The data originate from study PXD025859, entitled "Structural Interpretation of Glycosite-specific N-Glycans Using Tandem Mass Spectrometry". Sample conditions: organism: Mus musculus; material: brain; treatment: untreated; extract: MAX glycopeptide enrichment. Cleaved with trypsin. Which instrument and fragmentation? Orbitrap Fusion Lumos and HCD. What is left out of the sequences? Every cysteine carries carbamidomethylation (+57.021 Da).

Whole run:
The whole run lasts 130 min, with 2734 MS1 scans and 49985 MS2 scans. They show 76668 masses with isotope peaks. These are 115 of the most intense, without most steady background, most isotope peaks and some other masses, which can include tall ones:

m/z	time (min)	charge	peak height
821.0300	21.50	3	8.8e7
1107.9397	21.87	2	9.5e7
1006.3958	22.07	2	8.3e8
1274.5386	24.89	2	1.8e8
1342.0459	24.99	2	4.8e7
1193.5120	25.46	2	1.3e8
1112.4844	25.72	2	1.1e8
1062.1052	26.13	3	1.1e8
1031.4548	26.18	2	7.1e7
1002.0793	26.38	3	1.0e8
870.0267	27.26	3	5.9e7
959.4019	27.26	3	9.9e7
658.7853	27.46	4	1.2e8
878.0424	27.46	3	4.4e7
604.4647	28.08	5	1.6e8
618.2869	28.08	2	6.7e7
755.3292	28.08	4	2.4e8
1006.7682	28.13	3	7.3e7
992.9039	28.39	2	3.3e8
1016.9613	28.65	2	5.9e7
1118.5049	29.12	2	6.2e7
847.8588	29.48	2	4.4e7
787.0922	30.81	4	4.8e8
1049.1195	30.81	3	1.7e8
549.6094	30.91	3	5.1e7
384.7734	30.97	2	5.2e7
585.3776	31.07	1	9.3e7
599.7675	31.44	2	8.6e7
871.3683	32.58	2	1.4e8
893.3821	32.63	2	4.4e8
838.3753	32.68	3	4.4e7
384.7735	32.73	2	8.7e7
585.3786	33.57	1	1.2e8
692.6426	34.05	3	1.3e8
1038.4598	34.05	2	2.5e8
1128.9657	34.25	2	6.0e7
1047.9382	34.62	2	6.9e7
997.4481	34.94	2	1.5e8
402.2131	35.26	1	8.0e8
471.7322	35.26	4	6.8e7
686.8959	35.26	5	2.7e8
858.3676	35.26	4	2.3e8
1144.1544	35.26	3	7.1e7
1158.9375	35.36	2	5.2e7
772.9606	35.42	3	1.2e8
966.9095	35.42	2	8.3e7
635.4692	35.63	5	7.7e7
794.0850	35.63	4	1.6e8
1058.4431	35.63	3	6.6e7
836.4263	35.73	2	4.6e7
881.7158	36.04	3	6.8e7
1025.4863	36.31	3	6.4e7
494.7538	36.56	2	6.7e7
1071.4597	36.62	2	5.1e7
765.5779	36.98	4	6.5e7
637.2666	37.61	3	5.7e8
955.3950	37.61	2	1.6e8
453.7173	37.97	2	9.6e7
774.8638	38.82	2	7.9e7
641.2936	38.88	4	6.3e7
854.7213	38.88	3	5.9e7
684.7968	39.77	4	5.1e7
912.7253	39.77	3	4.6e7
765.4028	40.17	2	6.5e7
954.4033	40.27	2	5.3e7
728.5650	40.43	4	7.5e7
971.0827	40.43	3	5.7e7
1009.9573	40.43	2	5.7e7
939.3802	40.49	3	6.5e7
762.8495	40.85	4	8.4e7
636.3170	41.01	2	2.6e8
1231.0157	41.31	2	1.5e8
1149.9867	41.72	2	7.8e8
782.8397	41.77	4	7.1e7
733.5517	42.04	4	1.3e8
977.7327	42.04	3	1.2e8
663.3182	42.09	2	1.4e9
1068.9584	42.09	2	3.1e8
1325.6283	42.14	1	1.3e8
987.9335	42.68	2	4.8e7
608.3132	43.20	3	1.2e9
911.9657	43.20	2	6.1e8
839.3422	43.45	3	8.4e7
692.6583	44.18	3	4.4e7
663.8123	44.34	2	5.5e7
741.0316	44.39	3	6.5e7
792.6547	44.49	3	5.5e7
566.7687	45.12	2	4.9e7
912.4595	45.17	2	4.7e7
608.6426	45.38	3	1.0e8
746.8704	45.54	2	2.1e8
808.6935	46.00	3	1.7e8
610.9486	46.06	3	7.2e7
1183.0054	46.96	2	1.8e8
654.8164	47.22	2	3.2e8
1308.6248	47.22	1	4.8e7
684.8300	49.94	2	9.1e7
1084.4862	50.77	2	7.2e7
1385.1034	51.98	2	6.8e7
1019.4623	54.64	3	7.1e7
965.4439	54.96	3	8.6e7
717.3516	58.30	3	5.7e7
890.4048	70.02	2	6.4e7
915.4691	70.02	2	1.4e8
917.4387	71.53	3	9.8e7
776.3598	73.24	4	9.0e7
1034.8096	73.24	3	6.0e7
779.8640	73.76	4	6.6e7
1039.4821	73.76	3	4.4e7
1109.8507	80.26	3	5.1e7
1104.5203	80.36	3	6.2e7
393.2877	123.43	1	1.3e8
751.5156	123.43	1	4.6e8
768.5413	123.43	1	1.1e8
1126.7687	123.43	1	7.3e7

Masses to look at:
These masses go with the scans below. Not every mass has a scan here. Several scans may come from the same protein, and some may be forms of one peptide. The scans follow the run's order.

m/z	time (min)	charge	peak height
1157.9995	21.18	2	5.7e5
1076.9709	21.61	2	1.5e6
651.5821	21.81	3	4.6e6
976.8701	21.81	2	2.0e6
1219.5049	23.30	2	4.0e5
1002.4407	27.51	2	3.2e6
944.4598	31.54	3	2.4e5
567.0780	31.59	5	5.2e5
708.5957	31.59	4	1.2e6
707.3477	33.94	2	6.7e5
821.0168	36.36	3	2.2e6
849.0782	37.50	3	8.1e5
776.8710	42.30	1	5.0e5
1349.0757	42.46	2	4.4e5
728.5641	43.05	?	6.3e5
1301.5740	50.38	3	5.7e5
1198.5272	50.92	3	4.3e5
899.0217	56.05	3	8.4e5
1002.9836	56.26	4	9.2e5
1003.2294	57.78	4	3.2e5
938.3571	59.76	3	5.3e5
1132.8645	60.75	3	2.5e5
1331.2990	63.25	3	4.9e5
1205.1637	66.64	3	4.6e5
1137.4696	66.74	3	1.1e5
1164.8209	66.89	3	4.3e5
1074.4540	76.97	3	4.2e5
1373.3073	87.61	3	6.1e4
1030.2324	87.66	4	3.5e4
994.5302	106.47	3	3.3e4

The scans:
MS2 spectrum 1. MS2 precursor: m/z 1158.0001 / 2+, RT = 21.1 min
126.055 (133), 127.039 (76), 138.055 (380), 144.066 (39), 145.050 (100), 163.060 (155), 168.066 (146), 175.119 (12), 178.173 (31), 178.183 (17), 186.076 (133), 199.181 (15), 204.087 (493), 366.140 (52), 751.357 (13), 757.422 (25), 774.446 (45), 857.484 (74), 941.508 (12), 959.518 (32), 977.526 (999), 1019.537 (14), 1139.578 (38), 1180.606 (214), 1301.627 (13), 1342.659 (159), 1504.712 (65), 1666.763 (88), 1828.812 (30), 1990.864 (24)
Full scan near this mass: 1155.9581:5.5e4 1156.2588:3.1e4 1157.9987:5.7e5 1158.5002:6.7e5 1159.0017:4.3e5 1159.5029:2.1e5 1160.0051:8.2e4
Hits: unassigned

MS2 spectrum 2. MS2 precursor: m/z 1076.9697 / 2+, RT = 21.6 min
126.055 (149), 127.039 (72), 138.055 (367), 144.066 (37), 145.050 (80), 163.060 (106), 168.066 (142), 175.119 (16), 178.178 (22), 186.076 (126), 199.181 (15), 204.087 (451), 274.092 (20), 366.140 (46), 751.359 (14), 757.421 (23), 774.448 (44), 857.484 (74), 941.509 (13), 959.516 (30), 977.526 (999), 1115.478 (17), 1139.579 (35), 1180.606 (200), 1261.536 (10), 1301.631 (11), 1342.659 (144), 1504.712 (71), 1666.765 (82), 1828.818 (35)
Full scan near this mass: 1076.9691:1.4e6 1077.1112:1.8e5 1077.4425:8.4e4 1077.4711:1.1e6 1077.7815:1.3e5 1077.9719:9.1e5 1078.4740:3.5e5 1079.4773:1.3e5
Hits: none found

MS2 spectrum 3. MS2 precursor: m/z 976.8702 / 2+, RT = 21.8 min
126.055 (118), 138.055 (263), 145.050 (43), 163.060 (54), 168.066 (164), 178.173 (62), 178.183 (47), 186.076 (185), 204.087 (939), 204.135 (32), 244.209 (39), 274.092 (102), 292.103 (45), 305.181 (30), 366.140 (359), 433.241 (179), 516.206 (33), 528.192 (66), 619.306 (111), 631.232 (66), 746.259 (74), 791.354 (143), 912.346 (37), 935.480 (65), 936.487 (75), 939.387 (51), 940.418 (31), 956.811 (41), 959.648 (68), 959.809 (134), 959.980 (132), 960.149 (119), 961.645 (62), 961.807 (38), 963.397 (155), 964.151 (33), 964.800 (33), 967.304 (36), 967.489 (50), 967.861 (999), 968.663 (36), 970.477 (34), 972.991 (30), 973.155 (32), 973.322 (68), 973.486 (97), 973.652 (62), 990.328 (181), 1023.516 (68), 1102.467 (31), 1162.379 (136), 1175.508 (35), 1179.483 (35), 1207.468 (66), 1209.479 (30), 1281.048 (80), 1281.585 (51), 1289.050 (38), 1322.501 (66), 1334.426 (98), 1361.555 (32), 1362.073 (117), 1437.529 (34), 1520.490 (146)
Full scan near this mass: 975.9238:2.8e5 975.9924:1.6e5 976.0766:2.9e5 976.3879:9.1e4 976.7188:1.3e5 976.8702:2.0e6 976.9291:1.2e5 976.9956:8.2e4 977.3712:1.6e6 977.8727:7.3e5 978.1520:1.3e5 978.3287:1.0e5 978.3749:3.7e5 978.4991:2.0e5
Hits: {"ERDDDDEDGDGDADGATGK": "99%"}
Source protein: Methionine aminopeptidase 2 (Metap2, O08663)
Fragment annotation:
- y2+, 204.135
- y3+, 305.181
- y5+, 433.241
- b4+, 516.206
- y7+, 619.306
- b5+, 631.232
- b6+, 746.259
- y9+, 791.354
- y18++, 912.346
- y11+, 963.397
- prec-H2O++, 967.861
- b8+, 990.328
- b10+, 1162.379
- y13+, 1207.468
- y14+, 1322.501
- b12+, 1334.426
- y15+, 1437.529
- b14+, 1520.490

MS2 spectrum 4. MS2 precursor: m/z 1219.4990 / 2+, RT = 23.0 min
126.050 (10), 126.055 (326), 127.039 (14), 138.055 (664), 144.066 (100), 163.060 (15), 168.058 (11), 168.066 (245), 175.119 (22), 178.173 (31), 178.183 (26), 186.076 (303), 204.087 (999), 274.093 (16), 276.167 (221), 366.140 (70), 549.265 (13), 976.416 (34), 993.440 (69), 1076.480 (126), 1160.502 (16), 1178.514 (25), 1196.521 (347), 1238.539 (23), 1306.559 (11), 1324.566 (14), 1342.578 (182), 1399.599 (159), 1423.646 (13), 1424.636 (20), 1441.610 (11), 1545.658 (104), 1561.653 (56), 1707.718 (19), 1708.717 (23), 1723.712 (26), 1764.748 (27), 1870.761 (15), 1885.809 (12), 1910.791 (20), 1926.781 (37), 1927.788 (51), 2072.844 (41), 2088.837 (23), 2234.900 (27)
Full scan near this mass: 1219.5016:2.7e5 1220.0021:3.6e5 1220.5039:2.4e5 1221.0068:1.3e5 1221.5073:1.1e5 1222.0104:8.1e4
Hits: {"GICN[Glycan:HexNAc4Hex3Fuc1]ASDTR": "90%"}
Source protein: Attractin (Atrn, Q9WU60)
Fragment annotation:
- HexNAc fragment, 138.055
- HexNAc fragment, 144.066
- HexNAc-2H2O, 168.066
- y1+, 175.119
- HexNAc-H2O, 186.076
- HexNAc, 204.087
- y2+, 276.167
- HexHexNAc, 366.140
- y5+, 549.265
- Y0+, 993.440
- Y1+, 1196.521
- Y1+Fuc+, 1342.578
- Y2+, 1399.599
- Y2+Fuc+, 1545.658
- Y3+, 1561.653
- Y4+, 1723.712

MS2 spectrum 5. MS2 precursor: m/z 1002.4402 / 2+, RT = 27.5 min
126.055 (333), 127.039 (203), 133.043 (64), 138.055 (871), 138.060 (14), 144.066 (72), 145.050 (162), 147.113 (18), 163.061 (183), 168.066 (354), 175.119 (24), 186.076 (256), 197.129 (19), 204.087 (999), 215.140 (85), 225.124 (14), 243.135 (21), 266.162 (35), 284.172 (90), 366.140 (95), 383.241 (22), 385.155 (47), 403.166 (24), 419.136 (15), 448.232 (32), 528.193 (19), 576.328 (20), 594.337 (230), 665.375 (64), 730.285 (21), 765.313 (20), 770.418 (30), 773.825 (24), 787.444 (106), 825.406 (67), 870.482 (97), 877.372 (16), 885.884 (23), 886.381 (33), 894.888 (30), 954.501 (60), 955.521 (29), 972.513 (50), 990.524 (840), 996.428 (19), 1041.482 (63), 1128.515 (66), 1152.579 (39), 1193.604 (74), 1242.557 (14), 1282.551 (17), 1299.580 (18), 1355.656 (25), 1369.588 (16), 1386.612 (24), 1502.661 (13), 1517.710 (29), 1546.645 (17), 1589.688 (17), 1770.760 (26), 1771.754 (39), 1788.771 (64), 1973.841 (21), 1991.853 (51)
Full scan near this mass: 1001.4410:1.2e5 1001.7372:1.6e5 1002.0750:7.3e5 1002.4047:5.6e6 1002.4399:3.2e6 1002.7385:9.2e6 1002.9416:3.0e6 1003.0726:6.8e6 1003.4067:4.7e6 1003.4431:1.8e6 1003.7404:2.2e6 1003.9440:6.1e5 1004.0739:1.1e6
Hits: not identified

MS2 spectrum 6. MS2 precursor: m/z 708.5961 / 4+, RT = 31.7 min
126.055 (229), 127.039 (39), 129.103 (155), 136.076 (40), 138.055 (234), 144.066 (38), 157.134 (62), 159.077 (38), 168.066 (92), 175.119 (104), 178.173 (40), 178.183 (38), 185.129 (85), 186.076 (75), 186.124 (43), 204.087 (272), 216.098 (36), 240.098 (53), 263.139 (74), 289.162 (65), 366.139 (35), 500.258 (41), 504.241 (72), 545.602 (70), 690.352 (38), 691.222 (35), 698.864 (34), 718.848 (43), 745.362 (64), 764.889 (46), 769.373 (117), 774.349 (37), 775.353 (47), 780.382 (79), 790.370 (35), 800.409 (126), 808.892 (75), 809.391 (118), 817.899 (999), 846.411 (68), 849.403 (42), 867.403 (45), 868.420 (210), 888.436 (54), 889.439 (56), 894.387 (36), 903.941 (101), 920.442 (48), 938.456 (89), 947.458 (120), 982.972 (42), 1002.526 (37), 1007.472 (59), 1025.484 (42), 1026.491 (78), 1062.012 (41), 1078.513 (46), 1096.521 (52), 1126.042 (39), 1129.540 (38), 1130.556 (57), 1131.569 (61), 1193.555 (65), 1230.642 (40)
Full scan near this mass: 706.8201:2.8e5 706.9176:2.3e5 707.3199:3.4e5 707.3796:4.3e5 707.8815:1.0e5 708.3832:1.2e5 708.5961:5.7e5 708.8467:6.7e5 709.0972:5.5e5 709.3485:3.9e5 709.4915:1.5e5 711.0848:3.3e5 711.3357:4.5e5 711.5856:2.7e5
Hits: {"LAVCHQASASATPTSRPYSTGSTSTHR": "99%"}
Source protein: Mitochondrial glutamate carrier 2 (Slc25a18, Q9DB41)
Fragment annotation:
- immonium Y, 136.076
- a2+, 157.134
- internal AS, 159.077
- y1+, 175.119
- b2+, 185.129
- y4+, 500.258
- b10-H2O++, 504.241
- y15+++, 545.602
- y13++, 718.848
- y7+, 745.362
- y14++, 769.373
- b7+, 780.382
- y15-H2O++, 808.892
- y15-NH3++, 809.391
- y15++, 817.899
- y8+, 846.411
- b8-H2O+, 849.403
- y17++, 903.941
- b9-H2O+, 920.442
- b9+, 938.456
- y18++, 947.458
- y19++, 982.972
- b10-H2O+, 1007.472
- b10+, 1025.484
- y20++, 1026.491
- y21++, 1062.012
- b11-H2O+, 1078.513
- b11+, 1096.521
- y22++, 1126.042
- y11+, 1193.555

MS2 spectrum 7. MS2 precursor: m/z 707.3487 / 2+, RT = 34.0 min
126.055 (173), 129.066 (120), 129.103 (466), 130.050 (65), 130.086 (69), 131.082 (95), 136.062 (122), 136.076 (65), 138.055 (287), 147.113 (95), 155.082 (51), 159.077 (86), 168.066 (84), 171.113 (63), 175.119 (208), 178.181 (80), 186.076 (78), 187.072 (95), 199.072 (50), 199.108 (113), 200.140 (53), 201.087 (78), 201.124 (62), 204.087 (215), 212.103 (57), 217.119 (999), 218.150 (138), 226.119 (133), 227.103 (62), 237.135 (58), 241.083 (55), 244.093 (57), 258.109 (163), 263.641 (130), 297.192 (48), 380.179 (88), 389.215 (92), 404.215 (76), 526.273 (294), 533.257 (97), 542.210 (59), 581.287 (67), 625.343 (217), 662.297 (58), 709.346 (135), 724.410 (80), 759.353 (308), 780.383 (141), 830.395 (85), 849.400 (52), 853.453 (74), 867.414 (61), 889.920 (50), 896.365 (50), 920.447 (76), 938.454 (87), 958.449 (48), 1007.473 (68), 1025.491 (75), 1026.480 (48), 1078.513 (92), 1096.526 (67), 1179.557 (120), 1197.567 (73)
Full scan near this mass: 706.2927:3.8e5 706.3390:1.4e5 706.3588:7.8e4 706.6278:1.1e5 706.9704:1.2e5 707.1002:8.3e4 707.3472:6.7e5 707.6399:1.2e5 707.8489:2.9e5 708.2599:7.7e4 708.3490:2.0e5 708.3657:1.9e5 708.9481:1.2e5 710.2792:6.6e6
Relative to scan 6, the neutral mass is about 1417.67 Da lighter. Shared peaks include scan 6's b7+, b9+, b10+ and b11+.
Hits: {"LAVCHQASASATPT": "99%"}
Source protein: Mitochondrial glutamate carrier 2 (Slc25a18, Q9DB41)
Fragment annotation:
- y2-H2O+, 199.108
- y2+, 217.119
- b5+, 581.287
- b6+, 709.346
- b7+, 780.383
- b8-H2O+, 849.400
- b8+, 867.414
- b9-H2O+, 920.447
- b9+, 938.454
- b10-H2O+, 1007.473
- b10+, 1025.491
- b11-H2O+, 1078.513
- b11+, 1096.526
- b12-H2O+, 1179.557
- b12+, 1197.567

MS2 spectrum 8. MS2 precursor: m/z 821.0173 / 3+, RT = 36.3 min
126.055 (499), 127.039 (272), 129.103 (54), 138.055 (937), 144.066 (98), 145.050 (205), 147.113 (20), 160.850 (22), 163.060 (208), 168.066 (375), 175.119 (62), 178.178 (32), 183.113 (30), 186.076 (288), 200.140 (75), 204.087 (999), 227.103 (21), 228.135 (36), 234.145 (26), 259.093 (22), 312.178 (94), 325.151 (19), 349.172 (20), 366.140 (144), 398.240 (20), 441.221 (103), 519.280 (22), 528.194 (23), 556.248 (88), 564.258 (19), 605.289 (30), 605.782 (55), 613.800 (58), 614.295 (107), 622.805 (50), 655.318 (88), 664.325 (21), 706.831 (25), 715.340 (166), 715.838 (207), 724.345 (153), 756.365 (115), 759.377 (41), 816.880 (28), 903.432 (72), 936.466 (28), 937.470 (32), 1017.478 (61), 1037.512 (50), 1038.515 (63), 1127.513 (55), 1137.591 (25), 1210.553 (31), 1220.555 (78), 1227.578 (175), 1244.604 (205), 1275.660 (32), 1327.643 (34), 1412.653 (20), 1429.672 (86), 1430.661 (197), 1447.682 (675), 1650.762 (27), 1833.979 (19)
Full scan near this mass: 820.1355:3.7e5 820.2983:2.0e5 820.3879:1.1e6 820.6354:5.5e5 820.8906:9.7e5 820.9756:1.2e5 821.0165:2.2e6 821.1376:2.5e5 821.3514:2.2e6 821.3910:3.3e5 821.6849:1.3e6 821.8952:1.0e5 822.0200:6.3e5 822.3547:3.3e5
Hits: {"QVN[Glycan:HexNAc2Hex5]FTVDEHR": "90%"}
Source protein: Contactin-associated protein-like 4 (Cntnap4, Q99P47)
Fragment annotation:
- HexNAc fragment, 138.055
- HexNAc fragment, 144.066
- HexNAc-2H2O, 168.066
- y1+, 175.119
- HexNAc-H2O, 186.076
- a2+, 200.140
- HexNAc, 204.087
- b2+, 228.135
- y2+, 312.178
- b3-NH3+, 325.151
- HexHexNAc, 366.140
- y3+, 441.221
- Hex2HexNAc, 528.194
- y4+, 556.248
- Y0++, 622.805
- y5+, 655.318
- Y1++, 724.345
- y6+, 756.365
- y7+, 903.432
- y8+, 1017.478
- Y0+, 1244.604
- Y1+, 1447.682
- Y2+, 1650.762

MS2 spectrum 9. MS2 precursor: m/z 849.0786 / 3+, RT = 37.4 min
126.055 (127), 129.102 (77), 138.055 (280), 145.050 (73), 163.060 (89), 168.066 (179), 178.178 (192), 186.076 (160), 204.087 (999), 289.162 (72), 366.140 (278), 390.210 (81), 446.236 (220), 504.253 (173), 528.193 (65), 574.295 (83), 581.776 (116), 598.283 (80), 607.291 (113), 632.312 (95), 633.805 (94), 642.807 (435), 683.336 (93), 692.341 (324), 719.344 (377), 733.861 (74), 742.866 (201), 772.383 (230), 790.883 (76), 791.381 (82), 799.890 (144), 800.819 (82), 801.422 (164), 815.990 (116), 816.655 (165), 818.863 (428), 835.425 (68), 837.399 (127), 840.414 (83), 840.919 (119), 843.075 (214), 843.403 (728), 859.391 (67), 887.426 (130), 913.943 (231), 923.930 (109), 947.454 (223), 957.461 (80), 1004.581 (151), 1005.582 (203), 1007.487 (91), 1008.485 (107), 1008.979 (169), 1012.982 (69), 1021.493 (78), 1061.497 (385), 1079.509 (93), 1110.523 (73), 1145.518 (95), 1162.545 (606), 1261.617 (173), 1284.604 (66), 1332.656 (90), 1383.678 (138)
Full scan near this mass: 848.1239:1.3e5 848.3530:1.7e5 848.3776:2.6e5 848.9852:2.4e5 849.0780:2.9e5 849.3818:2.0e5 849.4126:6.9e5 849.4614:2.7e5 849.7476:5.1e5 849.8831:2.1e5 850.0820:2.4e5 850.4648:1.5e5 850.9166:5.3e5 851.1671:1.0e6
Hits: {"TGTKPSAEPQSEAVTNVESQNTNR": "98%"}
Source protein: Leucine-rich repeat and fibronectin type-III domain-containing protein 5 (Lrfn5, Q8BXA0)
Fragment annotation:
- y2+, 289.162
- y3+, 390.210
- y4+, 504.253
- y10++, 581.776
- b12-H2O++, 598.283
- b12++, 607.291
- y5+, 632.312
- b13-H2O++, 633.805
- b13++, 642.807
- b14-H2O++, 683.336
- b14++, 692.341
- y6+, 719.344
- b15-H2O++, 733.861
- b15++, 742.866
- b8+, 772.383
- b16-H2O++, 790.883
- b16-NH3++, 791.381
- b16++, 799.890
- b17-H2O++, 840.414
- b17-H2O++ isotope, 840.919
- prec-H2O+++, 843.075
- prec-NH3+++, 843.403
- y16++, 887.426
- b18++, 913.943
- y8+, 947.454
- b19++, 957.461
- b20-NH3++, 1012.982
- b20++, 1021.493
- y9+, 1061.497
- y20++, 1079.509
- y10-NH3+, 1145.518
- y10+, 1162.545
- y11+, 1261.617
- b13+, 1284.604
- y12+, 1332.656
- b14+, 1383.678

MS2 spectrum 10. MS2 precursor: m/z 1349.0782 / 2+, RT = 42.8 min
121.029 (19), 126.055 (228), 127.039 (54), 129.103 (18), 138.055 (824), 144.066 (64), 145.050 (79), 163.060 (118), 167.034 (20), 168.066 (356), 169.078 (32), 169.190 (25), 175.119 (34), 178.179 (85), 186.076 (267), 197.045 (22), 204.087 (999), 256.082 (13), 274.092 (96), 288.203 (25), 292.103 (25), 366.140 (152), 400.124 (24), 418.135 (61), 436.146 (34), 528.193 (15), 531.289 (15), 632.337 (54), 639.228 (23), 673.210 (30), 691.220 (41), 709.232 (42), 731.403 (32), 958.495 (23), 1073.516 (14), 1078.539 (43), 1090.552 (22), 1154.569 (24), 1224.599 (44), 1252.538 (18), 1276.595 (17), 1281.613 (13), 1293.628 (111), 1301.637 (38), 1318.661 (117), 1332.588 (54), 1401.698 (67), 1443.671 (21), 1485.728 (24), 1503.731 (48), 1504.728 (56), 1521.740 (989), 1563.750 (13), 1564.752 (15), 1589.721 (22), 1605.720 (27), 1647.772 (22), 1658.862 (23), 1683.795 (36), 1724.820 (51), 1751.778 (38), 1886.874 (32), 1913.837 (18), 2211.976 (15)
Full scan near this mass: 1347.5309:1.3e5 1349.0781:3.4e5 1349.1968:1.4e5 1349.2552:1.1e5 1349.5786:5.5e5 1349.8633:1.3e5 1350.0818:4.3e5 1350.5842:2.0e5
Hits: {"IDSTGNVTNELR carrying about 1378 Da of N-glycan of unsettled composition": "90%"}
Source protein: Attractin (Atrn, Q9WU60)
Fragment annotation:
- HexNAc fragment, 138.055
- HexNAc fragment, 144.066
- HexNAc-2H2O, 168.066
- y1+, 175.119
- HexNAc-H2O, 186.076
- HexNAc, 204.087
- y2+, 288.203
- HexHexNAc, 366.140
- Hex2HexNAc, 528.193
- y4+, 531.289
- y5+, 632.337
- y6+, 731.403
- y10-NH3+, 1073.516
- y10+, 1090.552
- Y0+, 1318.661
- Y1+, 1521.740
- Y2+, 1724.820
- Y3+, 1886.874

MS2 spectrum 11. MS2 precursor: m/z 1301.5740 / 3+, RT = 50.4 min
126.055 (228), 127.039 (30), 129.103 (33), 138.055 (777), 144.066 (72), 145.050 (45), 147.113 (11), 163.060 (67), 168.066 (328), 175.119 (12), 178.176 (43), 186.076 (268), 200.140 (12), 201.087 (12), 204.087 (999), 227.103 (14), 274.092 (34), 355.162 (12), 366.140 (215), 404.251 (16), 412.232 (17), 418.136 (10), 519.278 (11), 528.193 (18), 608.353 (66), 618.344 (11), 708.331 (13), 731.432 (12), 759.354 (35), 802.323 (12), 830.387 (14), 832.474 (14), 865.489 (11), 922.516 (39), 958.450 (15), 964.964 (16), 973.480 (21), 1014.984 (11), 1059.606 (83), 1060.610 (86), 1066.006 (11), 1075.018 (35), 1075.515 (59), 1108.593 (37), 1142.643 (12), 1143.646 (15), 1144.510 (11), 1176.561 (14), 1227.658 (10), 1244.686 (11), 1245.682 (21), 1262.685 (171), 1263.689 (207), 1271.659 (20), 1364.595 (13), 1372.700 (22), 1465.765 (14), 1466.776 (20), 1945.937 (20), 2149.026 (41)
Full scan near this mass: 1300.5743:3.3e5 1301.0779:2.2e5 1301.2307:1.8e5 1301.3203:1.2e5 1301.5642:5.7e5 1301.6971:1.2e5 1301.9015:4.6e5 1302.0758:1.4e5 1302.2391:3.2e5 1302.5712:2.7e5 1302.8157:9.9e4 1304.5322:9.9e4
Hits: {"TNETQTYWGGSLPVHQK with an N-glycan of about 1956 Da, composition not settled, taking the precursor as the M+1 isotope peak": "90%"}
Source protein: Contactin-associated protein-like 4 (Cntnap4, Q99P47)
Fragment annotation:
- y1-H2O+, 129.103
- HexNAc fragment, 138.055
- HexNAc fragment, 144.066
- y1+, 147.113
- HexNAc-2H2O, 168.066
- HexNAc-H2O, 186.076
- HexNAc, 204.087
- HexHexNAc, 366.140
- y3+, 412.232
- Hex2HexNAc, 528.193
- y5+, 608.353
- y8+, 865.489
- y9+, 922.516
- Y0++, 973.480
- Y1++, 1075.018
- Y1++ isotope, 1075.515
- y10+, 1108.593
- Y2++, 1176.561
- y11+, 1271.659
- y12+, 1372.700
- Y0+, 1945.937
- Y1+, 2149.026

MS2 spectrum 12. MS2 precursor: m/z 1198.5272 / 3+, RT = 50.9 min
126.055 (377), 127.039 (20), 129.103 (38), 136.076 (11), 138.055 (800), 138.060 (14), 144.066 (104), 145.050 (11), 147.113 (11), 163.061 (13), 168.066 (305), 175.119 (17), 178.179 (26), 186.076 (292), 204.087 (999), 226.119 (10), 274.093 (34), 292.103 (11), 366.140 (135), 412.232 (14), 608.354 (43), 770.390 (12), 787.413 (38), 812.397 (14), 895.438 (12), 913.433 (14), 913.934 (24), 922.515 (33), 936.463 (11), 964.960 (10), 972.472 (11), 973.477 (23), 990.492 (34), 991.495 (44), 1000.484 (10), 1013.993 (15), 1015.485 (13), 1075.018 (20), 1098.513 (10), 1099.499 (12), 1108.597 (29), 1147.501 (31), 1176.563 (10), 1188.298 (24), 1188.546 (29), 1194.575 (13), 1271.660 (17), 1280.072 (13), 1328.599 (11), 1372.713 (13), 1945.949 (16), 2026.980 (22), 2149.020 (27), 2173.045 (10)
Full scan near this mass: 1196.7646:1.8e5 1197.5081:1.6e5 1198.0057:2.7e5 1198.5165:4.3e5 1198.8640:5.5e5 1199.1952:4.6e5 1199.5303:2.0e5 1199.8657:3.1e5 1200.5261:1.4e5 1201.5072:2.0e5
Hits: {"TNETQTYWGGSLPVHQK, glycosylated (about 1648 Da of glycan, composition uncertain)": "90%"}
Source protein: Contactin-associated protein-like 4 (Cntnap4, Q99P47)
Fragment annotation:
- y1-H2O+, 129.103
- immonium Y, 136.076
- HexNAc fragment, 138.055
- HexNAc fragment, 144.066
- y1+, 147.113
- HexNAc-2H2O, 168.066
- HexNAc-H2O, 186.076
- HexNAc, 204.087
- HexHexNAc, 366.140
- y3+, 412.232
- y5+, 608.354
- y9+, 922.515
- Y0++, 973.477
- Y1++, 1075.018
- y10+, 1108.597
- Y2++, 1176.563
- y11+, 1271.660
- y12+, 1372.713
- Y0+, 1945.949
- Y1+, 2149.020

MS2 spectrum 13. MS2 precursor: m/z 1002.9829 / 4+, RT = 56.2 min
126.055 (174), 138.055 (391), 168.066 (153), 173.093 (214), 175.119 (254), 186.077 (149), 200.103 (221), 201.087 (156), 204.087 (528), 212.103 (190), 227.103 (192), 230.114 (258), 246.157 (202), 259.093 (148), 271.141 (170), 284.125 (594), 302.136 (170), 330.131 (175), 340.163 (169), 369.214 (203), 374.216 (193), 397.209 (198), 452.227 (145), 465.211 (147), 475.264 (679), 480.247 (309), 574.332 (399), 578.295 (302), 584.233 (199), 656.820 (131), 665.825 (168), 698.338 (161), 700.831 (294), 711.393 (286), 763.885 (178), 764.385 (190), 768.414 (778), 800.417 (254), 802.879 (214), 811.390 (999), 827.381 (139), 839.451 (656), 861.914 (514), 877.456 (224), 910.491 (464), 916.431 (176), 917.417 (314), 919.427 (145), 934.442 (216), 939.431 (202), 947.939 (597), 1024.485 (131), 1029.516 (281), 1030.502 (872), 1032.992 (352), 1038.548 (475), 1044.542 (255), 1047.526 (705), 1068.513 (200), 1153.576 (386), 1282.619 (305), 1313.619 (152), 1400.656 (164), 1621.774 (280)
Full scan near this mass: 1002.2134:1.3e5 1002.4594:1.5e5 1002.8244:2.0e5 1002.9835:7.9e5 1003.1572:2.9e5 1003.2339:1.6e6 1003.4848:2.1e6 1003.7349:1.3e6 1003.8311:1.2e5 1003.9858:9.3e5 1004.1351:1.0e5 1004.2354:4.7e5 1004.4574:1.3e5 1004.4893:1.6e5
Hits: {"QAAAQPHTEIPEGITAEEAGIGDTPNQEDQAAGHVTQAR": "99%"}
Source protein: Isoform Tau-A of Microtubule-associated protein tau (Mapt, P10637-2)
Fragment annotation:
- internal TA, 173.093
- y1+, 175.119
- b2+, 200.103
- internal AE, 201.087
- internal PN, 212.103
- internal PE, 227.103
- internal TQ, 230.114
- y2+, 246.157
- internal EE, 259.093
- b3+, 271.141
- internal PEG, 284.125
- internal TAE, 302.136
- internal AEE, 330.131
- internal PNQ, 340.163
- y3+, 374.216
- internal IPEG, 397.209
- b5-H2O+, 452.227
- internal PHTE, 465.211
- y4+, 475.264
- y5+, 574.332
- internal PHTEI, 578.295
- internal PNQED, 584.233
- b13-H2O++, 656.820
- b13++, 665.825
- y6+, 711.393
- b15-H2O++, 763.885
- b15-NH3++, 764.385
- y7+, 768.414
- y15-NH3++, 802.879
- y15++, 811.390
- y8+, 839.451
- y16++, 861.914
- y9+, 910.491
- b9-H2O+, 916.431
- b9-NH3+, 917.417
- y17++, 919.427
- b9+, 934.442
- y18-NH3++, 939.431
- y18++, 947.939
- y20-NH3++, 1024.485
- b10-H2O+, 1029.516
- b10-NH3+, 1030.502
- y20++, 1032.992
- y10+, 1038.548
- b10+, 1047.526
- y21++, 1068.513
- y11+, 1153.576
- y12+, 1282.619
- b13-NH3+, 1313.619
- y15+, 1621.774

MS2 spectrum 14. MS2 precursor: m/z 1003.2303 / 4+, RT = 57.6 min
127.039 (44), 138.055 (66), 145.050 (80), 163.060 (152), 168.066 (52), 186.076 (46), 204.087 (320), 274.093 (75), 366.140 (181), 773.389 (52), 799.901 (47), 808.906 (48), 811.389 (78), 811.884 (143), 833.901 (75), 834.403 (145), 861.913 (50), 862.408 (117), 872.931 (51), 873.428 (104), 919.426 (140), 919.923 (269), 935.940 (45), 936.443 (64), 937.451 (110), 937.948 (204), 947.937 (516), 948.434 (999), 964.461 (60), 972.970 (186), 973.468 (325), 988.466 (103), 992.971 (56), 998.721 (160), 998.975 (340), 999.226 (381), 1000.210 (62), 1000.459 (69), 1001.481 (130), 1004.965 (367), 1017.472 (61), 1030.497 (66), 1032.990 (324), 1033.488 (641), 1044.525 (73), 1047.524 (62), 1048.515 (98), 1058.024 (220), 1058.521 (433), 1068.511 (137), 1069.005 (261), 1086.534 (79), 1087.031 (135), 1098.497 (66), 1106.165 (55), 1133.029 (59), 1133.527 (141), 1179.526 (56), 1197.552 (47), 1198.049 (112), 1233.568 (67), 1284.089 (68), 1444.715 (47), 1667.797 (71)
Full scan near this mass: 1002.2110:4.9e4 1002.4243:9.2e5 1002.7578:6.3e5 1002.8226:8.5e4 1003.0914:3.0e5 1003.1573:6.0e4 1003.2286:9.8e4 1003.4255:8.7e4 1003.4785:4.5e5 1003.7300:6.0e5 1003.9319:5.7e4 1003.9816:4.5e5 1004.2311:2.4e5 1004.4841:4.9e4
Hits: {"QAAAQPHTEIPEGITAEEAGIGDTPN[Deamidated]QEDQAAGHVTQAR": "35%", "QAAAQPHTEIPEGITAEEAGIGDTPNQ[Deamidated]EDQAAGHVTQAR": "20%", "QAAAQPHTEIPEGITAEEAGIGDTPNQEDQ[Deamidated]AAGHVTQAR": "15%", "QAAAQPHTEIPEGITAEEAGIGDTPNQEDQAAGHVTQ[Deamidated]AR": "15%"}
These differ only in where the modification sits.
Source protein: Isoform Tau-A of Microtubule-associated protein tau (Mapt, P10637-2)
Fragment annotation, taking the likeliest candidate:
- b16-NH3++, 799.901
- y15++, 811.884
- y16++, 862.408
- b17++, 872.931
- b17++ isotope, 873.428
- y17++, 919.923
- b18++, 937.451
- b18++ isotope, 937.948
- y18++, 948.434
- b19-NH3++, 964.461
- b19++, 972.970
- b19++ isotope, 973.468
- y29+++, 988.466
- b20-NH3++, 992.971
- prec-H2O++++, 998.721
- prec-NH3++++, 998.975
- prec-NH3++++ isotope, 999.226
- b20++, 1001.481
- y19++, 1004.965
- b10-NH3+, 1030.497
- y20++, 1033.488
- b10+, 1047.524
- b21++, 1058.024
- b21++ isotope, 1058.521
- y21++, 1069.005
- b22++, 1086.534
- b22++ isotope, 1087.031
- y22++, 1133.527
- y23++, 1198.049
- y24++, 1233.568
- y25++, 1284.089

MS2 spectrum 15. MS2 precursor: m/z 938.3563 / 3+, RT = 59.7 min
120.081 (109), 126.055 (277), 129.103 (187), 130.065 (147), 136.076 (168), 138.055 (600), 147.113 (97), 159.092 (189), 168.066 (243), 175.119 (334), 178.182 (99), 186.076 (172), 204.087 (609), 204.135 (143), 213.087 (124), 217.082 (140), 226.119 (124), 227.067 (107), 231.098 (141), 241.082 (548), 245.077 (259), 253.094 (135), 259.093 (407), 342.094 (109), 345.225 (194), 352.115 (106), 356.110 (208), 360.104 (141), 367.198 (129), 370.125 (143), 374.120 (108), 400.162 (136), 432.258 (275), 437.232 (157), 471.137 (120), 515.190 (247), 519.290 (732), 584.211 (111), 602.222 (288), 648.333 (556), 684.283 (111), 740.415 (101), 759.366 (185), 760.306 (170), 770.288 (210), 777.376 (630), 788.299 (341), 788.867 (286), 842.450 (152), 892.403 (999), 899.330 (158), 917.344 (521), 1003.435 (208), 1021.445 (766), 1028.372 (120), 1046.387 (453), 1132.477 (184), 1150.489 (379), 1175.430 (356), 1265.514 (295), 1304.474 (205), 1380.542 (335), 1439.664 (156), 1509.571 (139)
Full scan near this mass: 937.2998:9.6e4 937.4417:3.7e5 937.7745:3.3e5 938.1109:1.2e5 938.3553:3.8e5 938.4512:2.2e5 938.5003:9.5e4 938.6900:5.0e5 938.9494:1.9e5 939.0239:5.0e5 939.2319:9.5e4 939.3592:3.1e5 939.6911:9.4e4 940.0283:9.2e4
Hits: {"FDHDSWEEEEEDDEEDEESSGLR": "99%"}
Source protein: Pleckstrin homology domain-containing family G member 5 (Plekhg5, Q66T02)
Fragment annotation:
- immonium F, 120.081
- immonium W, 159.092
- y1+, 175.119
- internal ES, 217.082
- internal ED-H2O, 227.067
- internal EE-CO, 231.098
- internal EE-H2O, 241.082
- internal ED, 245.077
- internal DH, 253.094
- internal EE, 259.093
- internal EDD-H2O, 342.094
- y3+, 345.225
- internal EED-H2O, 356.110
- internal EDD, 360.104
- internal EED, 374.120
- b3+, 400.162
- y4+, 432.258
- b4+, 515.190
- y5+, 519.290
- b5-H2O+, 584.211
- b5+, 602.222
- y6+, 648.333
- y7-H2O+, 759.366
- a6+, 760.306
- b6-H2O+, 770.288
- y7+, 777.376
- b6+, 788.299
- y8+, 892.403
- b7-H2O+, 899.330
- b7+, 917.344
- y9-H2O+, 1003.435
- y9+, 1021.445
- b8-H2O+, 1028.372
- b8+, 1046.387
- y10-H2O+, 1132.477
- y10+, 1150.489
- b9+, 1175.430
- y11+, 1265.514
- b10+, 1304.474
- y12+, 1380.542

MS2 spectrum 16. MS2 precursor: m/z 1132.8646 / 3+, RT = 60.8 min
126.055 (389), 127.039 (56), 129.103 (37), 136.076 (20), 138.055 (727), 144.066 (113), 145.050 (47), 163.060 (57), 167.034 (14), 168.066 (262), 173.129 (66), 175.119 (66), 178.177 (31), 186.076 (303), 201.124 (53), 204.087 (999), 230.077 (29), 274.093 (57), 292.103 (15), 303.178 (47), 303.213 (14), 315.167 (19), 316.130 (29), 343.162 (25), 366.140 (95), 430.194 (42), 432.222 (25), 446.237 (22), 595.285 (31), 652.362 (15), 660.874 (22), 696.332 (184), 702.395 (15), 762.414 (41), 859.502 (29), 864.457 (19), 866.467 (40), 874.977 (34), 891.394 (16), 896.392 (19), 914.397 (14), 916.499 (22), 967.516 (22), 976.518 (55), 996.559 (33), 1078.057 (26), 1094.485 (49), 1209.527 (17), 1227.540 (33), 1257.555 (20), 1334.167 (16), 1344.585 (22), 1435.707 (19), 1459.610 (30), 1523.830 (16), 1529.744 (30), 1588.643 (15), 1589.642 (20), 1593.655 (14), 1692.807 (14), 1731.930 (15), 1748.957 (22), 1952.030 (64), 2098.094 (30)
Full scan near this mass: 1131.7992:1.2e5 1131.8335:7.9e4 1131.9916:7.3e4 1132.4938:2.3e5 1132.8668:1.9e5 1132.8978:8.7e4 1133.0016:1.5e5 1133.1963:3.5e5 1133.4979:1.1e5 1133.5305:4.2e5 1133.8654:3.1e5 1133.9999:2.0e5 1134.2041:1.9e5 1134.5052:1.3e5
Hits: {"EWLPLNHSVNSVVVR with an N-glycan of about 1648 Da, composition not settled": "90%"}
Source protein: Attractin (Atrn, Q9WU60)
Fragment annotation:
- HexNAc fragment, 138.055
- HexNAc fragment, 144.066
- HexNAc-2H2O, 168.066
- y1+, 175.119
- HexNAc-H2O, 186.076
- HexNAc, 204.087
- b2+, 316.130
- HexHexNAc, 366.140
- y12-NH3++, 652.362
- y12++, 660.874
- y8+, 859.502
- Y0++, 874.977
- Y1++, 976.518
- y9+, 996.559
- Y2++, 1078.057
- Y0+, 1748.957
- Y1+, 1952.030
- Y1+Fuc+, 2098.094

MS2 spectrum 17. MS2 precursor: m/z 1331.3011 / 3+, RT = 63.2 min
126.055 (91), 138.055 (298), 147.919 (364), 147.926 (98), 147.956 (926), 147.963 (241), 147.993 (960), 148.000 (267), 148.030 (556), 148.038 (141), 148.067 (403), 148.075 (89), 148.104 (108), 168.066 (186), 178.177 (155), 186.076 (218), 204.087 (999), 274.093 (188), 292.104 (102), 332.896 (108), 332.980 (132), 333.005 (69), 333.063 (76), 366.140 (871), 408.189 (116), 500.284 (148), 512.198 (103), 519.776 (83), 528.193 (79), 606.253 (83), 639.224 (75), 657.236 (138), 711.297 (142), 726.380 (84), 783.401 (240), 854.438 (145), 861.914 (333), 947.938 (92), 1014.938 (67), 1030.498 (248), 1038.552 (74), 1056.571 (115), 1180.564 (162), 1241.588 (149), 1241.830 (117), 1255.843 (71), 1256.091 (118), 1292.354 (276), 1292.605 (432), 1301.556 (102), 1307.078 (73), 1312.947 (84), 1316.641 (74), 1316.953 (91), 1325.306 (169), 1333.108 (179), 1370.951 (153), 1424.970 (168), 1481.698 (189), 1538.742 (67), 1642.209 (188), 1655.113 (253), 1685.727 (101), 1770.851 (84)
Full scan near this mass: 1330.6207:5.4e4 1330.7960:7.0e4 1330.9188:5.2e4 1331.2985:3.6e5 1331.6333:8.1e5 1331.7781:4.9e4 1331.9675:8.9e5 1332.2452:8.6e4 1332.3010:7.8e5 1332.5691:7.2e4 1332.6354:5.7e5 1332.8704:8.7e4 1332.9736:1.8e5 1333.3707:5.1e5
Against scan 13, the neutral mass is about 17.02 Da lighter. Recurring here: scan 13's y10+, y16++ and y18++. Shifted by that mass: scan 13's b10+ to 1030.498.
Hits: {"[Gln->pyro-Glu]-QAAAQPHTEIPEGITAEEAGIGDTPNQEDQAAGHVTQAR": "60%"}
Source protein: Isoform Tau-A of Microtubule-associated protein tau (Mapt, P10637-2), if the peptide is right
Fragment annotation:
- y10++, 519.776
- y16++, 861.914
- y18++, 947.938
- b10+, 1030.498
- y10+, 1038.552
- y29++, 1481.698

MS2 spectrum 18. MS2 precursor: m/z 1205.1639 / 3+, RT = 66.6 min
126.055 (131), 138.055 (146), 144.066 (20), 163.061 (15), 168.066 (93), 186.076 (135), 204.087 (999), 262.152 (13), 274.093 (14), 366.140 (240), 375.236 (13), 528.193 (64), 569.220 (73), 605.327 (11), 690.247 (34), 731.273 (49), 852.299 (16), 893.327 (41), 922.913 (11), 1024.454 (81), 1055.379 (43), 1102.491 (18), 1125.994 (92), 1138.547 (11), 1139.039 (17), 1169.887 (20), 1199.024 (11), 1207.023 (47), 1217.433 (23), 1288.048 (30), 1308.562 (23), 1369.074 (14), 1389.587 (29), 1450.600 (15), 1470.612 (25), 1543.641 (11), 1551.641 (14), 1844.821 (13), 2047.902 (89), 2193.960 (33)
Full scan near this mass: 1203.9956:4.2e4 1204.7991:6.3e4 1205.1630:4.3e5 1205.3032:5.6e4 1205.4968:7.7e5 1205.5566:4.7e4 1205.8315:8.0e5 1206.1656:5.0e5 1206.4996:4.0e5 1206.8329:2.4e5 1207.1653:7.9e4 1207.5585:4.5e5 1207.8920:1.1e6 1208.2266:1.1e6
Hits: {"DAMVGN[Glycan:HexNAc4Hex5Fuc1]YTCEVTELSR": "90%"}
Source protein: Isoform 2 of Leukocyte surface antigen CD47 (Cd47, Q61735-2) (or a close relative)
Fragment annotation:
- HexNAc fragment, 138.055
- HexNAc fragment, 144.066
- HexNAc-2H2O, 168.066
- HexNAc-H2O, 186.076
- HexNAc, 204.087
- y2+, 262.152
- HexHexNAc, 366.140
- y3+, 375.236
- Hex2HexNAc, 528.193
- y5+, 605.327
- Y0++, 922.913
- Y1++, 1024.454
- Y2++, 1125.994
- Y2+Fuc++, 1199.024
- Y3++, 1207.023
- Y4++, 1288.048
- Y5++, 1369.074
- b13+, 1470.612
- Y0+, 1844.821
- Y1+, 2047.902
- Y1+Fuc+, 2193.960

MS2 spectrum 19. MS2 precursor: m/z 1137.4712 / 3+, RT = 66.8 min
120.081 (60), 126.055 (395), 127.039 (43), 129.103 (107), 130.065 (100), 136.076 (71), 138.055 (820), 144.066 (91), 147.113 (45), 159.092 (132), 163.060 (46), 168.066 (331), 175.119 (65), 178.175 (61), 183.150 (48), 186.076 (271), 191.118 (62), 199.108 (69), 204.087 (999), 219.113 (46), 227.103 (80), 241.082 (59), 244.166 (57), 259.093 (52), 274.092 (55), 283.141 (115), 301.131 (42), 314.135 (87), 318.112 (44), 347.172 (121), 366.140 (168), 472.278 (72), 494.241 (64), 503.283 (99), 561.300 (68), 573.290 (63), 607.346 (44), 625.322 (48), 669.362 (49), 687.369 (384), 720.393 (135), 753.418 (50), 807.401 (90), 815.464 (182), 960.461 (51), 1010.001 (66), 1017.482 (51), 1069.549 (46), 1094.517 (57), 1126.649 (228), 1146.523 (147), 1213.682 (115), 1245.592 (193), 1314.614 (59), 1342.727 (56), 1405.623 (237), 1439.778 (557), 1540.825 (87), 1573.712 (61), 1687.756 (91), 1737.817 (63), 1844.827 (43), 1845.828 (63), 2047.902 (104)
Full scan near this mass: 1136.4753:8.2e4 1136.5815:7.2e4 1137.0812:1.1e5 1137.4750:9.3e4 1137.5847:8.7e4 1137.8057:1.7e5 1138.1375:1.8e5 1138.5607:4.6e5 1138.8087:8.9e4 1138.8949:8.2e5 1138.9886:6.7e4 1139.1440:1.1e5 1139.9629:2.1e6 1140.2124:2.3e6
Hits: {"DAMVGNYTCEVTELSR, glycosylated (about 1566 Da of glycan, composition uncertain)": "90%"}
Source protein: Isoform 2 of Leukocyte surface antigen CD47 (Cd47, Q61735-2) (or a close relative)
Fragment annotation:
- immonium Y, 136.076
- HexNAc fragment, 138.055
- HexNAc fragment, 144.066
- HexNAc-2H2O, 168.066
- y1+, 175.119
- HexNAc-H2O, 186.076
- HexNAc, 204.087
- b3+, 318.112
- HexHexNAc, 366.140
- y6-NH3+, 687.369
- y9+, 1094.517
- Y0+, 1844.827
- Y0+ isotope, 1845.828
- Y1+, 2047.902

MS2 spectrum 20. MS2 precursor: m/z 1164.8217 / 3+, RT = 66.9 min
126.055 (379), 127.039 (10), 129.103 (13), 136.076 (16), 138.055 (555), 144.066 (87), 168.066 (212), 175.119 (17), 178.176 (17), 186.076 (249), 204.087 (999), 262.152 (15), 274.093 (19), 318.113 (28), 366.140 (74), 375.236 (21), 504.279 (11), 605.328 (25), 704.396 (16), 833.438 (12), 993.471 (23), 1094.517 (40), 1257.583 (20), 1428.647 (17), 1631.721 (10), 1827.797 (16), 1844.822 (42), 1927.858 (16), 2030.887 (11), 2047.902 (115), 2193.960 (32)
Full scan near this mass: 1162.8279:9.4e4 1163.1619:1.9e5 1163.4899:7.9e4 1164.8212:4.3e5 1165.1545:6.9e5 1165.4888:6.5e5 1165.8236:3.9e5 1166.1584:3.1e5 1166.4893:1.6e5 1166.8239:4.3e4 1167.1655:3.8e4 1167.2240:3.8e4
Hits: {"DAMVGN[Glycan:HexNAc5Hex3Fuc1]YTCEVTELSR": "90%"}
Source protein: Isoform 2 of Leukocyte surface antigen CD47 (Cd47, Q61735-2) (or a close relative)
Fragment annotation:
- immonium Y, 136.076
- HexNAc fragment, 138.055
- HexNAc fragment, 144.066
- HexNAc-2H2O, 168.066
- y1+, 175.119
- HexNAc-H2O, 186.076
- HexNAc, 204.087
- y2+, 262.152
- b3+, 318.113
- HexHexNAc, 366.140
- y3+, 375.236
- y4+, 504.279
- y5+, 605.328
- y6+, 704.396
- y7+, 833.438
- y8+, 993.471
- y9+, 1094.517
- y10+, 1257.583
- y12+, 1428.647
- Y0+, 1844.822
- Y1+, 2047.902
- Y1+Fuc+, 2193.960

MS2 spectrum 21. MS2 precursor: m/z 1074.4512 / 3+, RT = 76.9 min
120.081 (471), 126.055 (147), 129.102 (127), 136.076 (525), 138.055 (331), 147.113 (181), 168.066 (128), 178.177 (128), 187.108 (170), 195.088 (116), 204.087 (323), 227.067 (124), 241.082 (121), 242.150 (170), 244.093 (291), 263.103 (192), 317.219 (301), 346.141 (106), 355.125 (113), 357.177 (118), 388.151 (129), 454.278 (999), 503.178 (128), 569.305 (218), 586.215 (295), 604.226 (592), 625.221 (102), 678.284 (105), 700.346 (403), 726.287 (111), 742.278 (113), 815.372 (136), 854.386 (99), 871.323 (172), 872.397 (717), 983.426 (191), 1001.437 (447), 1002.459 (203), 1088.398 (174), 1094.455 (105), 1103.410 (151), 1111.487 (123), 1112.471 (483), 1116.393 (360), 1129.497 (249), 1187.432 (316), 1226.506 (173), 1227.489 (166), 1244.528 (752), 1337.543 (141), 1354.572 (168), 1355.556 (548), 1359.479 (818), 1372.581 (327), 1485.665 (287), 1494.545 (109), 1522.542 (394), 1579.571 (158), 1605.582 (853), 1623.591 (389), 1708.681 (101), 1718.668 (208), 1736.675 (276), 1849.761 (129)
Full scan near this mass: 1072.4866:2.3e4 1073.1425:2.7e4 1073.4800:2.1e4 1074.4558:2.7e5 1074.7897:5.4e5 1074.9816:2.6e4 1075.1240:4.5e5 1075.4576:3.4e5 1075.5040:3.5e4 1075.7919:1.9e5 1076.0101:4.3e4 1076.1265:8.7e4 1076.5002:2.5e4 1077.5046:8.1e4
Hits: {"[Gln->pyro-Glu]-QEFDTMEDHAGDYTLLQDQEGDMDHGLK": "99%"}
Source protein: Isoform Tau-A of Microtubule-associated protein tau (Mapt, P10637-2) (or a close relative)
Fragment annotation:
- immonium F, 120.081
- y1-H2O+, 129.102
- immonium Y, 136.076
- y1+, 147.113
- internal HG, 195.088
- b2+, 241.082
- internal LQ, 242.150
- internal QD, 244.093
- internal FD, 263.103
- y3+, 317.219
- internal LQD, 357.177
- b3+, 388.151
- y4+, 454.278
- b4+, 503.178
- y5+, 569.305
- b5-H2O+, 586.215
- b5+, 604.226
- y12-NH3++, 678.284
- y6+, 700.346
- y7+, 815.372
- y8-H2O+, 854.386
- y8+, 872.397
- y9-H2O+, 983.426
- y9+, 1001.437
- a9+, 1088.398
- y10-H2O+, 1111.487
- y10-NH3+, 1112.471
- b9+, 1116.393
- y10+, 1129.497
- b10+, 1187.432
- y11-H2O+, 1226.506
- y11-NH3+, 1227.489
- y11+, 1244.528
- y12-H2O+, 1354.572
- y12-NH3+, 1355.556
- b12+, 1359.479
- y12+, 1372.581
- y13+, 1485.665
- a13+, 1494.545
- b13+, 1522.542
- b14-H2O+, 1605.582
- b14+, 1623.591
- a15+, 1708.681
- b15-H2O+, 1718.668
- b15+, 1736.675
- b16+, 1849.761

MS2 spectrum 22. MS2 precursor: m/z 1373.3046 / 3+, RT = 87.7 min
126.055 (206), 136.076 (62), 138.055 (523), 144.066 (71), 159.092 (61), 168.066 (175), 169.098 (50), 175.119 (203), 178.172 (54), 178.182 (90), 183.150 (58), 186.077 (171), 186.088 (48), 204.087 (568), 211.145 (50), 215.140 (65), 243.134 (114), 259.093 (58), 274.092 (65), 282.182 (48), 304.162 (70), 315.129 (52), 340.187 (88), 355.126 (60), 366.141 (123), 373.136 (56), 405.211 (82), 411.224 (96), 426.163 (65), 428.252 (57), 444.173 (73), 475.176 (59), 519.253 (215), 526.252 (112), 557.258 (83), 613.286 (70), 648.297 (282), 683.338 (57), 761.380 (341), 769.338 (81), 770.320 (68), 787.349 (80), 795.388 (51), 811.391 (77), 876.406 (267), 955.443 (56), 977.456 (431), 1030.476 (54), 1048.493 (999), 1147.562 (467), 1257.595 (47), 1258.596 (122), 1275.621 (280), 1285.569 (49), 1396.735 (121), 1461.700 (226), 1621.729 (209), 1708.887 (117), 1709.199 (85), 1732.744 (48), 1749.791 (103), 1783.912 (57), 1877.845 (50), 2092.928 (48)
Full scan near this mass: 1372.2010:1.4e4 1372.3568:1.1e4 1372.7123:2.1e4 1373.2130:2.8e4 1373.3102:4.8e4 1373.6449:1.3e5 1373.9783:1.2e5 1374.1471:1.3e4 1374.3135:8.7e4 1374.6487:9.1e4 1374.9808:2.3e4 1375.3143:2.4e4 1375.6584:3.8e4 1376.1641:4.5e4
Hits: {"IEENAETPALEDSLSSPLESQQQCWQVATDIENTER": "99%"}
Source protein: Regulator of G-protein signaling 7-binding protein (Rgs7bp, Q8BQP9)
Fragment annotation:
- immonium W, 159.092
- internal PA, 169.098
- y1+, 175.119
- internal PL-CO, 183.150
- internal NA, 186.088
- internal PL, 211.145
- a2+, 215.140
- b2+, 243.134
- internal EE, 259.093
- internal PAL, 282.182
- y2+, 304.162
- internal ENA, 315.129
- internal PLE, 340.187
- internal EEN-H2O, 355.126
- internal EEN, 373.136
- y3+, 405.211
- internal PALE, 411.224
- internal EENA, 444.173
- internal QCW, 475.176
- y4+, 519.253
- internal PALED, 526.252
- b5+, 557.258
- internal PALEDS, 613.286
- y5+, 648.297
- internal PLESQQ, 683.338
- y6+, 761.380
- b7-H2O+, 769.338
- b7-NH3+, 770.320
- b7+, 787.349
- y7+, 876.406
- b9+, 955.443
- y8+, 977.456
- y9-H2O+, 1030.476
- y9+, 1048.493
- y10+, 1147.562
- y11-NH3+, 1258.596
- y11+, 1275.621
- y12+, 1461.700
- y13+, 1621.729
- y14+, 1749.791
- y15+, 1877.845
- y17+, 2092.928

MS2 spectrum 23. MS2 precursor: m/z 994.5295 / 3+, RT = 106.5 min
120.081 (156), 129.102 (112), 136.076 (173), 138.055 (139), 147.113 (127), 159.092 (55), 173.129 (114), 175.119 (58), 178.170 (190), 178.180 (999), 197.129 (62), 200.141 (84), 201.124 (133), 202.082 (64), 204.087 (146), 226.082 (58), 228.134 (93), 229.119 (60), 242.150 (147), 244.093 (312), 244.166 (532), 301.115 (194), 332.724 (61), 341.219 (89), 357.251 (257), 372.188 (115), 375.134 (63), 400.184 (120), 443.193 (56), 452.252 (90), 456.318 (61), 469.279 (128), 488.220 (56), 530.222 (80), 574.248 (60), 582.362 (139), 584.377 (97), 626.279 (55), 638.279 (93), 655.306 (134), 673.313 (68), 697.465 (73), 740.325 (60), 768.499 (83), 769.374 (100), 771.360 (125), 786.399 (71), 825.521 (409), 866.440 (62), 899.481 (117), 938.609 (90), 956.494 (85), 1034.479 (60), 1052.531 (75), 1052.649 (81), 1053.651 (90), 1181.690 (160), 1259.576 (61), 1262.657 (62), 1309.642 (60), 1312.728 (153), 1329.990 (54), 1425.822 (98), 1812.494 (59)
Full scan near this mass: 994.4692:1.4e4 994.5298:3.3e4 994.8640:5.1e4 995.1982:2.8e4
Hits: {"NEGVSSVLLGASNAEQLMENIGAIQVLPK": "99%"}
Source protein: Voltage-gated potassium channel subunit beta-2 (Kcnab2, P62482)
Fragment annotation:
- y1-H2O+, 129.102
- y1+, 147.113
- internal NI-CO, 200.141
- internal SN, 202.082
- b2-H2O+, 226.082
- internal NI, 228.134
- internal QL, 242.150
- b2+, 244.093
- y2+, 244.166
- b3+, 301.115
- internal IQV, 341.219
- y3+, 357.251
- a4+, 372.188
- internal MEN, 375.134
- b4+, 400.184
- internal NAEQ, 443.193
- y4+, 456.318
- internal LMEN, 488.220
- b6+, 574.248
- y5+, 584.377
- b7-H2O+, 655.306
- b7+, 673.313
- y6+, 697.465
- y7+, 768.499
- b8-NH3+, 769.374
- b8+, 786.399
- y8+, 825.521
- b9+, 899.481
- y9+, 938.609
- y10+, 1052.649
- y10+ isotope, 1053.651
- y11+, 1181.690
- y12+, 1312.728
- y13+, 1425.822

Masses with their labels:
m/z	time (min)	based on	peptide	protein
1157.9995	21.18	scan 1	unknown	-
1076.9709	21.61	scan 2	unknown	-
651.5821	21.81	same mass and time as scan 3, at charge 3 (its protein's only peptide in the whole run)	ERDDDDEDGDGDADGATGK	Metap2 (rests on one peptide)
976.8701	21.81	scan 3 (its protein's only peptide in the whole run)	ERDDDDEDGDGDADGATGK	Metap2 (rests on one peptide)
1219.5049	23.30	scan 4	GICN[Glycan:HexNAc4Hex3Fuc1]ASDTR	Atrn
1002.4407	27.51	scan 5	unknown	-
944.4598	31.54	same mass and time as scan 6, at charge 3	LAVCHQASASATPTSRPYSTGSTSTHR	Slc25a18
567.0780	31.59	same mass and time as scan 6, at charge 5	LAVCHQASASATPTSRPYSTGSTSTHR	Slc25a18
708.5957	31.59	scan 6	LAVCHQASASATPTSRPYSTGSTSTHR	Slc25a18
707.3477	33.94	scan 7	LAVCHQASASATPT	Slc25a18
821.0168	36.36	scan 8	QVN[Glycan:HexNAc2Hex5]FTVDEHR	Cntnap4
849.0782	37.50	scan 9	TGTKPSAEPQSEAVTNVESQNTNR	Lrfn5
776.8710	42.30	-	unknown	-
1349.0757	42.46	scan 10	IDSTGNVTNELR carrying about 1378 Da of N-glycan of unsettled composition	Atrn
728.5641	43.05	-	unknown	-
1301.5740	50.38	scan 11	TNETQTYWGGSLPVHQK carrying about 1956 Da of N-glycan of unsettled composition, taking the precursor as the M+1 isotope peak	Cntnap4
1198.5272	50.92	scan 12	TNETQTYWGGSLPVHQK, glycosylated (about 1648 Da of glycan, composition uncertain)	Cntnap4
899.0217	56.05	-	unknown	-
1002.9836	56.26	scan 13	QAAAQPHTEIPEGITAEEAGIGDTPNQEDQAAGHVTQAR	Mapt
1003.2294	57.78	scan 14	QAAAQPHTEIPEGITAEEAGIGDTPN[Deamidated]QEDQAAGHVTQAR (site uncertain)	Mapt
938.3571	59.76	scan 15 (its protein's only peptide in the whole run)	FDHDSWEEEEEDDEEDEESSGLR	Plekhg5 (rests on one peptide)
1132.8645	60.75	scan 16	EWLPLNHSVNSVVVR plus an N-glycan near 1648 Da; its composition is open	Atrn
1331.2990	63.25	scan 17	[Gln->pyro-Glu]-QAAAQPHTEIPEGITAEEAGIGDTPNQEDQAAGHVTQAR (uncertain)	Mapt, if the peptide is right
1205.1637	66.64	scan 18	DAMVGN[Glycan:HexNAc4Hex5Fuc1]YTCEVTELSR	Cd47 (or a close relative)
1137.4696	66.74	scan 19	DAMVGNYTCEVTELSR plus an N-glycan near 1566 Da; its composition is open	Cd47 (or a close relative)
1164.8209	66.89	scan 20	DAMVGN[Glycan:HexNAc5Hex3Fuc1]YTCEVTELSR	Cd47 (or a close relative)
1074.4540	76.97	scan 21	[Gln->pyro-Glu]-QEFDTMEDHAGDYTLLQDQEGDMDHGLK	Mapt (or a close relative)
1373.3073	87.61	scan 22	IEENAETPALEDSLSSPLESQQQCWQVATDIENTER	Rgs7bp
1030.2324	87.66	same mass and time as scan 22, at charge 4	IEENAETPALEDSLSSPLESQQQCWQVATDIENTER	Rgs7bp
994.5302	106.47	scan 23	NEGVSSVLLGASNAEQLMENIGAIQVLPK	Kcnab2

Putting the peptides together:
- Scans 4, 10 and 16: 3 peptides of Attractin (Atrn, Q9WU60). These scans cover residues 296-304, 377-391 and 410-421 of its 1428 residues.
- Scans 6 and 7: 2 peptides of Mitochondrial glutamate carrier 2 (Slc25a18, Q9DB41). These scans cover residues 141-167 of its 320 residues.
- Scans 8, 11 and 12: 2 peptides of Contactin-associated protein-like 4 (Cntnap4, Q99P47). These scans cover residues 285-294 and 707-723 of its 1310 residues.
- Scans 13, 14 and 21: 2 peptides of Isoform Tau-A of Microtubule-associated protein tau (Mapt, P10637-2). These scans cover residues 6-33 and 77-115 of its 430 residues. 1 of the peptides could also come from a close relative. Scan 17 may belong here too.